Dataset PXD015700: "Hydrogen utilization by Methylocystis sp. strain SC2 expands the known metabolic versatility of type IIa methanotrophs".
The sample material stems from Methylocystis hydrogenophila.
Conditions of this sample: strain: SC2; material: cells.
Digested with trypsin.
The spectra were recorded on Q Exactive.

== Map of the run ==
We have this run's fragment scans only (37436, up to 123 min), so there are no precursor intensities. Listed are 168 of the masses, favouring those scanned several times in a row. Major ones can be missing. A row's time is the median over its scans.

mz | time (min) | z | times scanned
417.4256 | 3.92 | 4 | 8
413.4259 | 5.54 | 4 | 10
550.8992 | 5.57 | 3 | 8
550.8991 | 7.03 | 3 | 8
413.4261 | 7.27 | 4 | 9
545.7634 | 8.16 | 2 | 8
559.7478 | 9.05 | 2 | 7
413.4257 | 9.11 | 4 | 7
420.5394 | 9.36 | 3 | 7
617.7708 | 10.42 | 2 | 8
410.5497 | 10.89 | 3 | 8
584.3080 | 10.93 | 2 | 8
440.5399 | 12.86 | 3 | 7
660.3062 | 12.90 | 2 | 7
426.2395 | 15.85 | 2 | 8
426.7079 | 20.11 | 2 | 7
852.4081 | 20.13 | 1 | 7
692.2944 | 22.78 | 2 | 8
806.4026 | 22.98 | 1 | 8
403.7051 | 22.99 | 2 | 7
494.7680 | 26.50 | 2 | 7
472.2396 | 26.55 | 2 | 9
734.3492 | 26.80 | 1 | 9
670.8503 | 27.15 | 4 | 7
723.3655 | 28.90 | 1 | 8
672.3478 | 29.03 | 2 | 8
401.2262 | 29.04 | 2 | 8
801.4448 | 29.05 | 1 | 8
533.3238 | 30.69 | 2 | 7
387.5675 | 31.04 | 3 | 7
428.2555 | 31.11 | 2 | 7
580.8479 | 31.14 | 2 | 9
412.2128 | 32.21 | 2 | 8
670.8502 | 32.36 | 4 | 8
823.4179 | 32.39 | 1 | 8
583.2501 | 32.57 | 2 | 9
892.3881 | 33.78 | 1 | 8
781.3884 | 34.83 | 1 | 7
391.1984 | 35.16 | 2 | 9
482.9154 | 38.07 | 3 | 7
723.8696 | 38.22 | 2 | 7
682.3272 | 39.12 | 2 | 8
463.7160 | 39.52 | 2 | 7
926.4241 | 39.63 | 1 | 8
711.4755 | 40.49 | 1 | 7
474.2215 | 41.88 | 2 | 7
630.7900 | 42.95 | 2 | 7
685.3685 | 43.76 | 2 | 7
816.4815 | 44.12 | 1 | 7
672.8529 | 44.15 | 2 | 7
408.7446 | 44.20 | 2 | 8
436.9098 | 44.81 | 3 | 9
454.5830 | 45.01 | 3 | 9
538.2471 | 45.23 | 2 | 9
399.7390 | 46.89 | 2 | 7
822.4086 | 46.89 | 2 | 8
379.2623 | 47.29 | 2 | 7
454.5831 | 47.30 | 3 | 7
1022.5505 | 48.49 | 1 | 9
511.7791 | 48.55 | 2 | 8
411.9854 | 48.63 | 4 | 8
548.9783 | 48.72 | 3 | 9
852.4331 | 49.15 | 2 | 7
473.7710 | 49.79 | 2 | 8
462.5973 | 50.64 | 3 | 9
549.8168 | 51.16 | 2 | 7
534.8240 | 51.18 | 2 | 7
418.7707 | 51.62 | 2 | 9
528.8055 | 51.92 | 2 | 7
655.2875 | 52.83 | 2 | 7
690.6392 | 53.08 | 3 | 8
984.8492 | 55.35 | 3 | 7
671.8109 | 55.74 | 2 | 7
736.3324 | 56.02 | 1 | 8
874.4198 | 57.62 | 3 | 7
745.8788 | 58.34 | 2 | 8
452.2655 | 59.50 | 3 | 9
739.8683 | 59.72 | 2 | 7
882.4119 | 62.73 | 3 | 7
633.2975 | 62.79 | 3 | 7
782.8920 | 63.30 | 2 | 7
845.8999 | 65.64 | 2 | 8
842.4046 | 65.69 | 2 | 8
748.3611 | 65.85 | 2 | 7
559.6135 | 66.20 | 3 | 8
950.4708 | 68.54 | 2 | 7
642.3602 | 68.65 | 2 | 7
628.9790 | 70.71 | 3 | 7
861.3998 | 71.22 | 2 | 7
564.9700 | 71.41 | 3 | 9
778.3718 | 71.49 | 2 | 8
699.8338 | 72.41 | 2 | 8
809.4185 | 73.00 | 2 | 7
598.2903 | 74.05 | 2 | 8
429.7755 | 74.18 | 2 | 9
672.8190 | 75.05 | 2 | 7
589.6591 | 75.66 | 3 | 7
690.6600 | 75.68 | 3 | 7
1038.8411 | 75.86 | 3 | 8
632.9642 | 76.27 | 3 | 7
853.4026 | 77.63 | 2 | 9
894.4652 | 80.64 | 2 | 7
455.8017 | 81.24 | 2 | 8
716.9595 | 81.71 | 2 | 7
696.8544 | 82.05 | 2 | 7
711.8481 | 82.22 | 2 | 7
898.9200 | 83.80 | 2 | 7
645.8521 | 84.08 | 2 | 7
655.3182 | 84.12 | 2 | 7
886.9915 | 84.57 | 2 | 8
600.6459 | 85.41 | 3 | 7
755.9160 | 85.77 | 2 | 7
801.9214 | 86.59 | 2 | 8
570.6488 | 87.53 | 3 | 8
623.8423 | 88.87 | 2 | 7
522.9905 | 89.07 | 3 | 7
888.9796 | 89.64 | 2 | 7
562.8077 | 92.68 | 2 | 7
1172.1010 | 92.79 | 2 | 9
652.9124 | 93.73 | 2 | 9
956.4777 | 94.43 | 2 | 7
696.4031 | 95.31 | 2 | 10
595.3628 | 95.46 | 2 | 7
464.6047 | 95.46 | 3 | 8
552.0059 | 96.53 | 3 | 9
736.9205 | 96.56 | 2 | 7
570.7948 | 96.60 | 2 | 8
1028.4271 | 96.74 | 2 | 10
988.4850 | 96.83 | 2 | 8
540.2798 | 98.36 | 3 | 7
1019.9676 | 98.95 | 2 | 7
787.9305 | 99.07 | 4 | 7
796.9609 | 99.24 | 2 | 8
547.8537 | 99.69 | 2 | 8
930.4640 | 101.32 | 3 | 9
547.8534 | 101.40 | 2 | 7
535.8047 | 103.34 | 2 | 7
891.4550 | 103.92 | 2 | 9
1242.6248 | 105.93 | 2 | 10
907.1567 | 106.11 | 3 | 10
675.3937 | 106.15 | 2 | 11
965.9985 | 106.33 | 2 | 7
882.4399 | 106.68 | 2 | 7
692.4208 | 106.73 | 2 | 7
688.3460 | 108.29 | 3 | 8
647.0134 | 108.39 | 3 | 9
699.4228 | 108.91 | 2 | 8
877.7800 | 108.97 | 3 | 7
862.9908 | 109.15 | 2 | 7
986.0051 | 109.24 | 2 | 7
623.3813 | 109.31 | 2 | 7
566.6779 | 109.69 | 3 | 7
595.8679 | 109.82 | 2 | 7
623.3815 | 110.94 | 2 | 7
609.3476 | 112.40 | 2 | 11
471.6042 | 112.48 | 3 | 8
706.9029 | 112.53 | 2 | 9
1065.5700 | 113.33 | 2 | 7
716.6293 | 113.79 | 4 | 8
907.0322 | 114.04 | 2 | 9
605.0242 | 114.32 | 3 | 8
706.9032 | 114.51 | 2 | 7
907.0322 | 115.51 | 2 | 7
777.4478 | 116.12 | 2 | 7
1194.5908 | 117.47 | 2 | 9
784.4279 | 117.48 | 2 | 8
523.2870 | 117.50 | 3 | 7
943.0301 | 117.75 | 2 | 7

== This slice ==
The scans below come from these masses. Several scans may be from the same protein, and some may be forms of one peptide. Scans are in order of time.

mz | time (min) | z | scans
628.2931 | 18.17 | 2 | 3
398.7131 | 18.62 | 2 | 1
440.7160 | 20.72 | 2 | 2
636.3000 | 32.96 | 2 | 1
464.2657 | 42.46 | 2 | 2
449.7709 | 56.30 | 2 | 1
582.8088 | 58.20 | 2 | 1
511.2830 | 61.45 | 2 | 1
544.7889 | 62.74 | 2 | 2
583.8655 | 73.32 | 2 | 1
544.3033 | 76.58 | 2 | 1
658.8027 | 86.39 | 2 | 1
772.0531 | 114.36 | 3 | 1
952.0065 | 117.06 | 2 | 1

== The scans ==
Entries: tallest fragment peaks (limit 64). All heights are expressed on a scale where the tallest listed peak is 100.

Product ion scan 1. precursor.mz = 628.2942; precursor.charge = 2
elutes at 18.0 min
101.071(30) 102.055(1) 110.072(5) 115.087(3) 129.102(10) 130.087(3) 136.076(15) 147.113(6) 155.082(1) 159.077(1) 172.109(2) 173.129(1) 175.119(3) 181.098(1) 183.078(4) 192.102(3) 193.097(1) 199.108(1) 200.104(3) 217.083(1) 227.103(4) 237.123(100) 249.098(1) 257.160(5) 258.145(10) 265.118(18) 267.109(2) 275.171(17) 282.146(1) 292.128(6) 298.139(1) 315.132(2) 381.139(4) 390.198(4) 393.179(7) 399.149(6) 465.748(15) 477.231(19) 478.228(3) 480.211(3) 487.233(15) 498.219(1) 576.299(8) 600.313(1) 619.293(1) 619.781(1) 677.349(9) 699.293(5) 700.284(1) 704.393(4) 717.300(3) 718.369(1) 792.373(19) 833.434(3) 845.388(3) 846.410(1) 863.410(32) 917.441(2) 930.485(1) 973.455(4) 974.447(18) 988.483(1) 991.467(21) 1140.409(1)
Assignment: TYQADTVSDQK (confidence 0.99)
From: Membrane protein insertase YidC (yidC, A0ABX6EF81, Methylocystis rosea)
Assigned peaks: 147.113 (y1), 275.171 (y2), 390.198 (y3), 477.231 (y4), 576.299 (y5), 677.349 (y6), 792.373 (y7), 863.410 (y8), 991.467 (y9), 265.118 (b2), 393.179 (b3), 129.102 (y1-H2O), 130.087 (y1-NH3), 257.160 (y2-H2O), 258.145 (y2-NH3), 973.455 (y9-H2O), 974.447 (y9-NH3), 487.233 (y9-H2O 2+), 237.123 (a2), 619.293 (prec-H2O 2+), 619.781 (prec-NH3 2+), 172.109 (internal-QA-CO), 200.104 (internal-QA), 217.083 (internal-DT), 292.128 (internal-YQ), 315.132 (internal-QAD), 101.071 (immonium Q), 136.076 (immonium Y)

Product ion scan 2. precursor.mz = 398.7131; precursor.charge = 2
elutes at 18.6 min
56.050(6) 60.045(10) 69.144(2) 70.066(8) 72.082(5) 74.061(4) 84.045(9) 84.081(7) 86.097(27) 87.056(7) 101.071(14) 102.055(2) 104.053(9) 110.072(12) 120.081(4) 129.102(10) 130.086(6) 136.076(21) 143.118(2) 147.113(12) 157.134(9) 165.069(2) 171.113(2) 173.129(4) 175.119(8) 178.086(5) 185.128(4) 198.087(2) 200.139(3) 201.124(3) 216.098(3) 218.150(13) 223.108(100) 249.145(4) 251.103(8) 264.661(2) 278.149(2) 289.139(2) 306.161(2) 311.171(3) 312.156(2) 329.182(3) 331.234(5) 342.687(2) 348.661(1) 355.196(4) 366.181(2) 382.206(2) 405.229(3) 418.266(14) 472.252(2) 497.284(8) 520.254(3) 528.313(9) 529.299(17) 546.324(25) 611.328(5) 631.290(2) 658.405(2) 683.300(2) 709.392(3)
Assignment: SYQSIAK (confidence 0.99)
From: Membrane protein insertase YidC (yidC, A0ABX6EF81, Methylocystis rosea)
Assigned peaks: 147.113 (y1), 218.150 (y2), 331.234 (y3), 418.266 (y4), 546.324 (y5), 709.392 (y6), 355.196 (y6 2+), 251.103 (b2), 129.102 (y1-H2O), 130.086 (y1-NH3), 200.139 (y2-H2O), 201.124 (y2-NH3), 528.313 (y5-H2O), 529.299 (y5-NH3), 264.661 (y5-H2O 2+), 60.045 (a1), 223.108 (a2), 157.134 (internal-IA-CO), 185.128 (internal-IA), 198.087 (internal-QS-H2O), 216.098 (internal-QS), 311.171 (internal-QSI-H2O), 329.182 (internal-QSI), 84.045 (immonium Q-NH3), 84.081 (immonium K-NH3), 86.097 (immonium L/I), 101.071 (immonium Q), 136.076 (immonium Y)

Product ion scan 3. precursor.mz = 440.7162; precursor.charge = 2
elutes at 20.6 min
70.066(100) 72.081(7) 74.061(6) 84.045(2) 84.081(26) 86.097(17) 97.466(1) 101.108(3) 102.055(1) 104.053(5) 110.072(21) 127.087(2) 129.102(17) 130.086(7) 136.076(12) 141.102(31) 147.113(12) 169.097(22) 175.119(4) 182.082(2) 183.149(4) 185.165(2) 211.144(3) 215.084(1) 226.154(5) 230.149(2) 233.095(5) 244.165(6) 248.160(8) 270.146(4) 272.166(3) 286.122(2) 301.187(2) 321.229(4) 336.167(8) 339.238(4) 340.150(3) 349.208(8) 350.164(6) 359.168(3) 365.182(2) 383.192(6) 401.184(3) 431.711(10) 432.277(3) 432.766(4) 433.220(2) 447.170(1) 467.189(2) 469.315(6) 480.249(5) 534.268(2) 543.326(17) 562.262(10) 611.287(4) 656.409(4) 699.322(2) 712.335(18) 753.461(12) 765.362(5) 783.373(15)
Assignment: PATMMTTK (confidence 0.99)
From: Formaldehyde-activating enzyme domain-containing protein (LMG27198_12720, A0A9W6GSY5, Methylocystis echinoides)
Assigned peaks: 147.113 (y1), 248.160 (y2), 349.208 (y3), 480.249 (y4), 611.287 (y5), 712.335 (y6), 783.373 (y7), 169.097 (b2), 270.146 (b3), 401.184 (b4), 129.102 (y1-H2O), 130.086 (y1-NH3), 230.149 (y2-H2O), 765.362 (y7-H2O), 141.102 (a2), 431.711 (prec-H2O 2+), 215.084 (internal-TM-H2O), 233.095 (internal-TM), 70.066 (immonium P), 74.061 (immonium T), 84.081 (immonium K-NH3), 101.108 (immonium K), 104.053 (immonium M)

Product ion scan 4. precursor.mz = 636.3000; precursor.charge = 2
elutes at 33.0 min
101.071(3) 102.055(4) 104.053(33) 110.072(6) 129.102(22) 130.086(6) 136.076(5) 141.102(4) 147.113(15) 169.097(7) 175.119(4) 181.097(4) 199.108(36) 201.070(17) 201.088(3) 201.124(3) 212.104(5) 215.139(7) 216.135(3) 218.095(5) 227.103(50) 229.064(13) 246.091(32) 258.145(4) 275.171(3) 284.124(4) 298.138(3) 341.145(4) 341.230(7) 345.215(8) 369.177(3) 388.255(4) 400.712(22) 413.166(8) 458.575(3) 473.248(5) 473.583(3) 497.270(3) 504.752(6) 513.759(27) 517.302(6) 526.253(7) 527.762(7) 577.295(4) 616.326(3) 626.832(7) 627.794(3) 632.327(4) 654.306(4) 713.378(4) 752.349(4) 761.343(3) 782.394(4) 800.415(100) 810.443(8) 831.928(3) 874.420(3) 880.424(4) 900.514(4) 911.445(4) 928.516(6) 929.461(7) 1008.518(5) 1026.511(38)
Assignment: MNPEPADEIQK (confidence 0.99)
From: Membrane protein insertase YidC (yidC, A0ABX6EF81, Methylocystis rosea)
Assigned peaks: 147.113 (y1), 275.171 (y2), 388.255 (y3), 517.302 (y4), 632.327 (y5), 800.415 (y7), 400.712 (y7 2+), 929.461 (y8), 1026.511 (y9), 513.759 (y9 2+), 246.091 (b2), 129.102 (y1-H2O), 130.086 (y1-NH3), 258.145 (y2-NH3), 911.445 (y8-H2O), 504.752 (y9-H2O 2+), 229.064 (b2-NH3), 218.095 (a2), 141.102 (internal-PA-CO), 169.097 (internal-PA), 199.108 (internal-PE-CO), 212.104 (internal-NP), 227.103 (internal-PE), 284.124 (internal-PAD), 298.138 (internal-EPA), 341.145 (internal-NPE), 413.166 (internal-EPAD), 526.253 (internal-PADEI), 654.306 (internal-PADEIQ), 101.071 (immonium Q), 102.055 (immonium E), 104.053 (immonium M)

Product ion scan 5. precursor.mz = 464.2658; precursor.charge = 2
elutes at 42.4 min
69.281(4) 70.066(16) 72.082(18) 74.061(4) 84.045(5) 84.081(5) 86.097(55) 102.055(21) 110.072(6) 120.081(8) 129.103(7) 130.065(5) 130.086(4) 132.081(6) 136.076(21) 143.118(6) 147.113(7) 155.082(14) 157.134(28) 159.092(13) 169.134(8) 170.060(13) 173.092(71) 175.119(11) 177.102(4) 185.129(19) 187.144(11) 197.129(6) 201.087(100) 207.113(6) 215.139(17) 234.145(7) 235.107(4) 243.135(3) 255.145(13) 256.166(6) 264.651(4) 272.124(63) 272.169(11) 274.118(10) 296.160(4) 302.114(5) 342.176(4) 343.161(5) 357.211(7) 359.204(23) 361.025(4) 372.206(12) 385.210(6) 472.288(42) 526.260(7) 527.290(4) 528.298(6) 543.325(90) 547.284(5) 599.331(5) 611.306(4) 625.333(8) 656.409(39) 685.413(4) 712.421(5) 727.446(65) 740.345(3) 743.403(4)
Assignment: AEALALSPR (confidence 0.99)
From: Membrane protein insertase YidC (yidC, A0ABX6EF81, Methylocystis rosea)
Assigned peaks: 175.119 (y1), 272.169 (y2), 359.204 (y3), 472.288 (y4), 543.325 (y5), 656.409 (y6), 727.446 (y7), 201.087 (b2), 272.124 (b3), 385.210 (b4), 255.145 (y2-NH3), 342.176 (y3-NH3), 173.092 (a2), 357.211 (a4), 157.134 (internal-AL-CO), 185.129 (internal-AL), 256.166 (internal-ALA), 70.066 (immonium P), 84.045 (immonium E-H2O), 86.097 (immonium L/I), 102.055 (immonium E)

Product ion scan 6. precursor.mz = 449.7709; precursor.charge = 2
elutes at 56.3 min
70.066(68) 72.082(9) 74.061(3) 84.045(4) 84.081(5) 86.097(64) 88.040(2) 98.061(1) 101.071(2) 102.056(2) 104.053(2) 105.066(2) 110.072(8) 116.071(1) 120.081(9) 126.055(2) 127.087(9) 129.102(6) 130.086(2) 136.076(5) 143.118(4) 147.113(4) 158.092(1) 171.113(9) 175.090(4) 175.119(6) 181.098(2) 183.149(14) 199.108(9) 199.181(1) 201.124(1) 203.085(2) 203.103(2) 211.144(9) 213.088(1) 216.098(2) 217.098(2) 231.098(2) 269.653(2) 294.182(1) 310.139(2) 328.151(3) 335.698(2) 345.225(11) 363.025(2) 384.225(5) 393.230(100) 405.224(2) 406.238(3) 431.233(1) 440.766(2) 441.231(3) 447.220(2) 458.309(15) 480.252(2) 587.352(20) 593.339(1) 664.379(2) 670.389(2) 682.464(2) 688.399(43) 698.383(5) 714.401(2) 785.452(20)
Assignment: LPTELGLR (confidence 0.99)
From: Heat-inducible transcription repressor HrcA (hrcA, A0ABX6EKB0, Methylocystis rosea)
Assigned peaks: 175.119 (y1), 345.225 (y3), 458.309 (y4), 587.352 (y5), 294.182 (y5 2+), 688.399 (y6), 785.452 (y7), 393.230 (y7 2+), 211.144 (b2), 441.231 (b4), 158.092 (y1-NH3), 670.389 (y6-H2O), 335.698 (y6-H2O 2+), 384.225 (y7-H2O 2+), 183.149 (a2), 440.766 (prec-H2O 2+), 143.118 (internal-LG-CO), 171.113 (internal-LG), 181.098 (internal-PT-H2O), 199.108 (internal-PT), 203.103 (internal-TE-CO), 213.088 (internal-TE-H2O), 231.098 (internal-TE), 310.139 (internal-PTE-H2O), 328.151 (internal-PTE), 70.066 (immonium P), 74.061 (immonium T), 84.045 (immonium E-H2O), 86.097 (immonium L/I), 102.056 (immonium E)

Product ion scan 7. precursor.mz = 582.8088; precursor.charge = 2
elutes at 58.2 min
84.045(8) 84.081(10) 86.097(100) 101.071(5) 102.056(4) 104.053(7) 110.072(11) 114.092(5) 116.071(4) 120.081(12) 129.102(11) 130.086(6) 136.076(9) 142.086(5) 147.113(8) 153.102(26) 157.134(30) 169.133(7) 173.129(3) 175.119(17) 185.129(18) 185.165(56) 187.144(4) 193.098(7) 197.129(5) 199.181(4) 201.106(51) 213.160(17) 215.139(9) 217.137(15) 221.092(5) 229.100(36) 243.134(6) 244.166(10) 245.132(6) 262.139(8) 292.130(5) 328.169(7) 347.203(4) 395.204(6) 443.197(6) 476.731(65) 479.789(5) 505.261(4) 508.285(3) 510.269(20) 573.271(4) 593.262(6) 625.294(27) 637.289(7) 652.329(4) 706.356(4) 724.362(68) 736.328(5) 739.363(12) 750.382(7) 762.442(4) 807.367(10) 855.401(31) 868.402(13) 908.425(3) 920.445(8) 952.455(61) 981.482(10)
Assignment: IVPMVDYTAR (confidence 0.99)
From: Heat-inducible transcription repressor HrcA (hrcA, A0ABX6EKB0, Methylocystis rosea)
Assigned peaks: 175.119 (y1), 347.203 (y3), 510.269 (y4), 625.294 (y5), 724.362 (y6), 855.401 (y7), 952.455 (y8), 476.731 (y8 2+), 213.160 (b2), 706.356 (y6-H2O), 185.165 (a2), 169.133 (internal-VP-CO), 197.129 (internal-VP), 201.106 (internal-PM-CO), 229.100 (internal-PM), 328.169 (internal-VPM), 443.197 (internal-PMVD), 86.097 (immonium L/I), 104.053 (immonium M), 136.076 (immonium Y)
Looks chimeric with: AIIESFGSVDK (2+), giving 147.113 (y1), 185.129 (b2), 262.139 (y2), 505.261 (y5), 652.329 (y6), 739.363 (y7), 868.402 (y8), 981.482 (y9)

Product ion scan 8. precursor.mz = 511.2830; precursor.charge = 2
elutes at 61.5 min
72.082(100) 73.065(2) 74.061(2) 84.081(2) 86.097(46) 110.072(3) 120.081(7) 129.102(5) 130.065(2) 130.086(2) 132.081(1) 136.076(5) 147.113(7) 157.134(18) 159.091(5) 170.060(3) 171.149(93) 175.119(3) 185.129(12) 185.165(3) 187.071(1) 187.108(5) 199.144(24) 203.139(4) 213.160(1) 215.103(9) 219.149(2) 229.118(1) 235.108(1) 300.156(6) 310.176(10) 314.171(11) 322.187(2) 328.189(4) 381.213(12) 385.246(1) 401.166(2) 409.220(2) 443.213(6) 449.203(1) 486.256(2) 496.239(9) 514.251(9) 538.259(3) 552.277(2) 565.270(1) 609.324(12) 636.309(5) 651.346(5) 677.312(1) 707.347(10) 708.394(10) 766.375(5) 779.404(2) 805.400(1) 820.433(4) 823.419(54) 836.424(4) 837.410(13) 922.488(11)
Assignment: VVDVLDAYK (confidence 0.99)
From: Membrane protein insertase YidC (yidC, A0ABX6EF81, Methylocystis rosea)
Assigned peaks: 147.113 (y1), 310.176 (y2), 381.213 (y3), 496.239 (y4), 609.324 (y5), 708.394 (y6), 823.419 (y7), 922.488 (y8), 199.144 (b2), 314.171 (b3), 129.102 (y1-H2O), 130.086 (y1-NH3), 171.149 (a2), 185.165 (internal-VL-CO), 187.071 (internal-DA), 187.108 (internal-VD-CO), 213.160 (internal-VL), 215.103 (internal-VD), 229.118 (internal-LD), 235.108 (internal-AY), 300.156 (internal-LDA), 328.189 (internal-DVL), 443.213 (internal-DVLD), 72.082 (immonium V), 84.081 (immonium K-NH3), 86.097 (immonium L/I), 136.076 (immonium Y)
Looks chimeric with: ALADLEFSR (2+), giving 175.119 (y1), 185.129 (b2), 409.220 (y3), 538.259 (y4), 651.346 (y5), 766.375 (y6), 837.410 (y7)

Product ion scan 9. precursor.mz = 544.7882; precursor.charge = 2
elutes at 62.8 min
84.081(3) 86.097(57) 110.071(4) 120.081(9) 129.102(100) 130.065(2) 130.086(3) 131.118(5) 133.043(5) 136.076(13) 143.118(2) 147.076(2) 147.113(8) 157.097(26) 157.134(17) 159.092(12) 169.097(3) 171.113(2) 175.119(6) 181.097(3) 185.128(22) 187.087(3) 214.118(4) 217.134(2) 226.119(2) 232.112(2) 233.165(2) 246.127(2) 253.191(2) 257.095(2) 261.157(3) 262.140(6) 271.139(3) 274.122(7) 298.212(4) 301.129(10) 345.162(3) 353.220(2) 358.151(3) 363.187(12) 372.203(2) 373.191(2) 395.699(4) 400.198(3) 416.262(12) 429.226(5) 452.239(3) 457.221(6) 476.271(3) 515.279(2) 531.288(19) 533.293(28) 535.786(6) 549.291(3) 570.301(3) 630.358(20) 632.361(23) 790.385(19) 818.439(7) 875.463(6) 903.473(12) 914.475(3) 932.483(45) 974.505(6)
Assignment: GVGGWVGLTDK (confidence 0.99)
From: Membrane protein insertase YidC (yidC, A0ABX6EF81, Methylocystis rosea)
Assigned peaks: 147.113 (y1), 262.140 (y2), 363.187 (y3), 476.271 (y4), 533.293 (y5), 632.361 (y6), 818.439 (y7), 875.463 (y8), 932.483 (y9), 157.097 (b2), 214.118 (b3), 271.139 (b4), 457.221 (b5), 130.086 (y1-NH3), 515.279 (y5-H2O), 429.226 (y8-H2O 2+), 914.475 (y9-H2O), 129.102 (a2), 535.786 (prec-H2O 2+), 143.118 (internal-GL-CO), 171.113 (internal-GL), 301.129 (internal-GGW), 400.198 (internal-VGGW), 84.081 (immonium K-NH3), 86.097 (immonium L/I), 159.092 (immonium W)

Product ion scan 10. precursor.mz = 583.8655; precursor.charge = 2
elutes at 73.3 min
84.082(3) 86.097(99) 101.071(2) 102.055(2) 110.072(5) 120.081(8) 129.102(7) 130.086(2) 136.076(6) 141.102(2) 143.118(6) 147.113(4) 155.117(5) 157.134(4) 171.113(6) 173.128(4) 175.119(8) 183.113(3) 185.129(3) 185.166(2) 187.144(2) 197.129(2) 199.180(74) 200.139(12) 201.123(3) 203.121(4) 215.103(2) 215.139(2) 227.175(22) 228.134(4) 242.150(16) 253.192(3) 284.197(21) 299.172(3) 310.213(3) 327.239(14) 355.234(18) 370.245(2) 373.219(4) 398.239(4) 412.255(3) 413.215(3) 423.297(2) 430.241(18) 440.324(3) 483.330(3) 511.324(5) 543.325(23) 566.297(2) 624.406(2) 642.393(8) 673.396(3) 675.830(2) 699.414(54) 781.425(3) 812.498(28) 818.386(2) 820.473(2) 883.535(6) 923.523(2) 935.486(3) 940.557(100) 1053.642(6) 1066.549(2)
Assignment: IIGALGVIGPTR (confidence 0.99)
From: Heat-inducible transcription repressor HrcA (hrcA, A0ABX6EKB0, Methylocystis rosea)
Assigned peaks: 175.119 (y1), 373.219 (y3), 430.241 (y4), 543.325 (y5), 642.393 (y6), 699.414 (y7), 812.498 (y8), 883.535 (y9), 940.557 (y10), 1053.642 (y11), 227.175 (b2), 284.197 (b3), 355.234 (b4), 624.406 (b7), 413.215 (y4-NH3), 398.239 (y8-NH3 2+), 923.523 (y10-NH3), 199.180 (a2), 327.239 (a4), 143.118 (internal-IG-CO), 157.134 (internal-AL-CO), 171.113 (internal-IG), 185.129 (internal-AL), 242.150 (internal-IGA), 299.172 (internal-GALG), 86.097 (immonium L/I)

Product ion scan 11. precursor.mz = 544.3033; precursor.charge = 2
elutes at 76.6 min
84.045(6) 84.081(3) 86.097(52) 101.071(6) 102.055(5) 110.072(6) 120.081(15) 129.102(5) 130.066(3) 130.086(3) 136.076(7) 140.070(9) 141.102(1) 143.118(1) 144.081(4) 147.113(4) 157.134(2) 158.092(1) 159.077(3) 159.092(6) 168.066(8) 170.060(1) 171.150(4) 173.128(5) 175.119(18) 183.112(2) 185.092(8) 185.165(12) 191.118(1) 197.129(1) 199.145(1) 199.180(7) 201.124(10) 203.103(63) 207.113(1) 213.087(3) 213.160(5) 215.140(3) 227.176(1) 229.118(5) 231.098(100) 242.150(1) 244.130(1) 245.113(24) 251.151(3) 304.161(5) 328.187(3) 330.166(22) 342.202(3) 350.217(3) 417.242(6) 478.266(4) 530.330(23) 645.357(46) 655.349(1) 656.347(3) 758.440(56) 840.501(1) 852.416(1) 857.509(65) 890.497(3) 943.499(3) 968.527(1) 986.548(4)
Assignment: TEVIDLLER (confidence 0.99)
From: Heat-inducible transcription repressor HrcA (hrcA, A0ABX6EKB0, Methylocystis rosea)
Assigned peaks: 175.119 (y1), 304.161 (y2), 417.242 (y3), 530.330 (y4), 645.357 (y5), 758.440 (y6), 857.509 (y7), 986.548 (y8), 231.098 (b2), 330.166 (b3), 158.092 (y1-NH3), 213.087 (b2-H2O), 203.103 (a2), 185.165 (internal-VI-CO), 199.180 (internal-LL-CO), 201.124 (internal-EV-CO), 213.160 (internal-VI), 227.176 (internal-LL), 229.118 (internal-EV), 328.187 (internal-VID), 342.202 (internal-EVI), 84.045 (immonium E-H2O), 86.097 (immonium L/I), 102.055 (immonium E)

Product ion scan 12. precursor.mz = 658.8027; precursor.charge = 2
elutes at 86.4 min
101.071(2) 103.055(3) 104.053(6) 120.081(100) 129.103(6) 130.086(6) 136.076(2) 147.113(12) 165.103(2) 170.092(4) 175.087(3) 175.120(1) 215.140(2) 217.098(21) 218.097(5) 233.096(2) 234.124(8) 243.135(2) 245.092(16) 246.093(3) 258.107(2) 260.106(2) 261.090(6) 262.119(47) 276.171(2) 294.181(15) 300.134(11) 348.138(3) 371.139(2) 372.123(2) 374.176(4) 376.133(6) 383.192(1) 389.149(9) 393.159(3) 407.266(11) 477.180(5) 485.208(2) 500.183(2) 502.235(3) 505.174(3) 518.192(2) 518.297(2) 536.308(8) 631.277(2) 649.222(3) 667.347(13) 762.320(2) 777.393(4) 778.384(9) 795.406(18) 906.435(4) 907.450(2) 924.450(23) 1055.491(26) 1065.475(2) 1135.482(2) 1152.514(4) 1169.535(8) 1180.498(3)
Assignment: FNMEQMELFK (confidence 0.99)
From: Membrane protein insertase YidC (yidC, A0ABX6EF81, Methylocystis rosea)
Assigned peaks: 147.113 (y1), 294.181 (y2), 407.266 (y3), 536.308 (y4), 667.347 (y5), 795.406 (y6), 924.450 (y7), 1055.491 (y8), 1169.535 (y9), 262.119 (b2), 393.159 (b3), 129.103 (y1-H2O), 130.086 (y1-NH3), 276.171 (y2-H2O), 518.297 (y4-H2O), 777.393 (y6-H2O), 778.384 (y6-NH3), 906.435 (y7-H2O), 1152.514 (y9-NH3), 245.092 (b2-NH3), 376.133 (b3-NH3), 505.174 (b4-NH3), 234.124 (a2), 215.140 (internal-EL-CO), 218.097 (internal-NM-CO), 233.096 (internal-ME-CO), 243.135 (internal-EL), 246.093 (internal-NM), 258.107 (internal-EQ), 260.106 (internal-QM), 261.090 (internal-ME), 371.139 (internal-MEQ-H2O), 374.176 (internal-MEL), 389.149 (internal-MEQ), 502.235 (internal-QMEL), 518.192 (internal-EQME), 101.071 (immonium Q), 104.053 (immonium M), 120.081 (immonium F)

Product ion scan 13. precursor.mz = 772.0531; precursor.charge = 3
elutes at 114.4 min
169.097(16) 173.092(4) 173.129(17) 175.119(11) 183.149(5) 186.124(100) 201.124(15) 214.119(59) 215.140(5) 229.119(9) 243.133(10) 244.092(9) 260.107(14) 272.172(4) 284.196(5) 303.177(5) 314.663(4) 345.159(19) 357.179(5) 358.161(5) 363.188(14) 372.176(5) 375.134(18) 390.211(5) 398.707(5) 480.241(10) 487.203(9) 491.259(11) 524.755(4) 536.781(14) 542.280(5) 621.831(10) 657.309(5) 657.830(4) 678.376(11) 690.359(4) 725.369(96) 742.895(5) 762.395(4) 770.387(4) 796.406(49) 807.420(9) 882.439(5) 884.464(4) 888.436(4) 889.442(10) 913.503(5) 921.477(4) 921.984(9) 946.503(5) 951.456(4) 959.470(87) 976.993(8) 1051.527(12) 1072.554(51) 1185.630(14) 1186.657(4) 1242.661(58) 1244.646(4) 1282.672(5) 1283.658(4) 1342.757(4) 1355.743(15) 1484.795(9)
Assignment: NVMQDLEELGLIYAPHTSAGR (confidence 0.99)
From: Heat-inducible transcription repressor HrcA (hrcA, A0ABX6EKB0, Methylocystis rosea)
Assigned peaks: 175.119 (y1), 303.177 (y3), 390.211 (y4), 491.259 (y5), 314.663 (y6 2+), 725.369 (y7), 363.188 (y7 2+), 796.406 (y8), 398.707 (y8 2+), 959.470 (y9), 480.241 (y9 2+), 1072.554 (y10), 536.781 (y10 2+), 1185.630 (y11), 1242.661 (y12), 621.831 (y12 2+), 1355.743 (y13), 678.376 (y13 2+), 1484.795 (y14), 742.895 (y14 2+), 807.420 (y15 2+), 921.477 (y17 2+), 214.119 (b2), 345.159 (b3), 976.993 (y18-NH3 2+), 186.124 (a2), 169.097 (internal-AP), 201.124 (internal-DL-CO), 215.140 (internal-LE-CO), 229.119 (internal-DL), 243.133 (internal-LE), 244.092 (internal-QD), 260.107 (internal-MQ), 284.196 (internal-LGL), 357.179 (internal-QDL), 358.161 (internal-DLE), 372.176 (internal-LEE), 375.134 (internal-MQD), 487.203 (internal-DLEE), 921.984 (y17 2+ iso1)

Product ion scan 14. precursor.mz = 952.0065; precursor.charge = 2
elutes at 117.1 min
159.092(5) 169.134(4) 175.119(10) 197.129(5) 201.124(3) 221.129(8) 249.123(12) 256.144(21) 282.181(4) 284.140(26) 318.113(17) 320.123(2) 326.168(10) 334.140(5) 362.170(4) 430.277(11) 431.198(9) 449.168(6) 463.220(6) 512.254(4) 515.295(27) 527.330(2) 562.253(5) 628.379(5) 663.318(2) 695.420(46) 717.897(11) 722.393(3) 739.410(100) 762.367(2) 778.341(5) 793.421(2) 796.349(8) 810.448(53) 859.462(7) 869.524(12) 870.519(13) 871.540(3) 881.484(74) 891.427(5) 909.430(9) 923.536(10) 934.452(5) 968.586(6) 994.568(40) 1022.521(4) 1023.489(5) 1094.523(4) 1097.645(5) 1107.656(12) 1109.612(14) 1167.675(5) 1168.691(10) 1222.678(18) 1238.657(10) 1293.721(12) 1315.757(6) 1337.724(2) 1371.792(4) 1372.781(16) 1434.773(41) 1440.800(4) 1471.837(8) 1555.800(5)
Assignment: not identified

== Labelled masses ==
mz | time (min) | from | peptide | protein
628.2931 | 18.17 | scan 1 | TYQADTVSDQK | yidC
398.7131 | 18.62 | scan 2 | SYQSIAK | yidC
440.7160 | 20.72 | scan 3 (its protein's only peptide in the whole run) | PATMMTTK | Formaldehyde-activating enzyme domain-containing protein (A0A9W6GSY5) (rests on one peptide)
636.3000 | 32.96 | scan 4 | MNPEPADEIQK | yidC
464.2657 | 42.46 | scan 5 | AEALALSPR | yidC
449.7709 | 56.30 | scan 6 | LPTELGLR | hrcA
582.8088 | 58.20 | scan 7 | IVPMVDYTAR | hrcA
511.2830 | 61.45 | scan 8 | VVDVLDAYK | yidC
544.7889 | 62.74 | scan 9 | GVGGWVGLTDK | yidC
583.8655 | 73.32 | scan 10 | IIGALGVIGPTR | hrcA
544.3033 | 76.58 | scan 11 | TEVIDLLER | hrcA
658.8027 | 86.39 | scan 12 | FNMEQMELFK | yidC
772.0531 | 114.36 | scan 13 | NVMQDLEELGLIYAPHTSAGR | hrcA
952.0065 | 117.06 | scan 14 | unknown | -

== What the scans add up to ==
- Scans 1, 2, 4, 5, 8, 9 and 12: 7 peptides of Membrane protein insertase YidC (yidC, A0ABX6EF81, Methylocystis rosea). These scans cover residues 71-79, 258-268, 295-305, 325-333, 393-399, 421-430 and 523-533 of its 593 residues.
- Scans 6, 7, 10, 11 and 13: 5 peptides of Heat-inducible transcription repressor HrcA (hrcA, A0ABX6EKB0, Methylocystis rosea). These scans cover residues 60-88, 282-290, 327-338 and 344-353 of its 361 residues.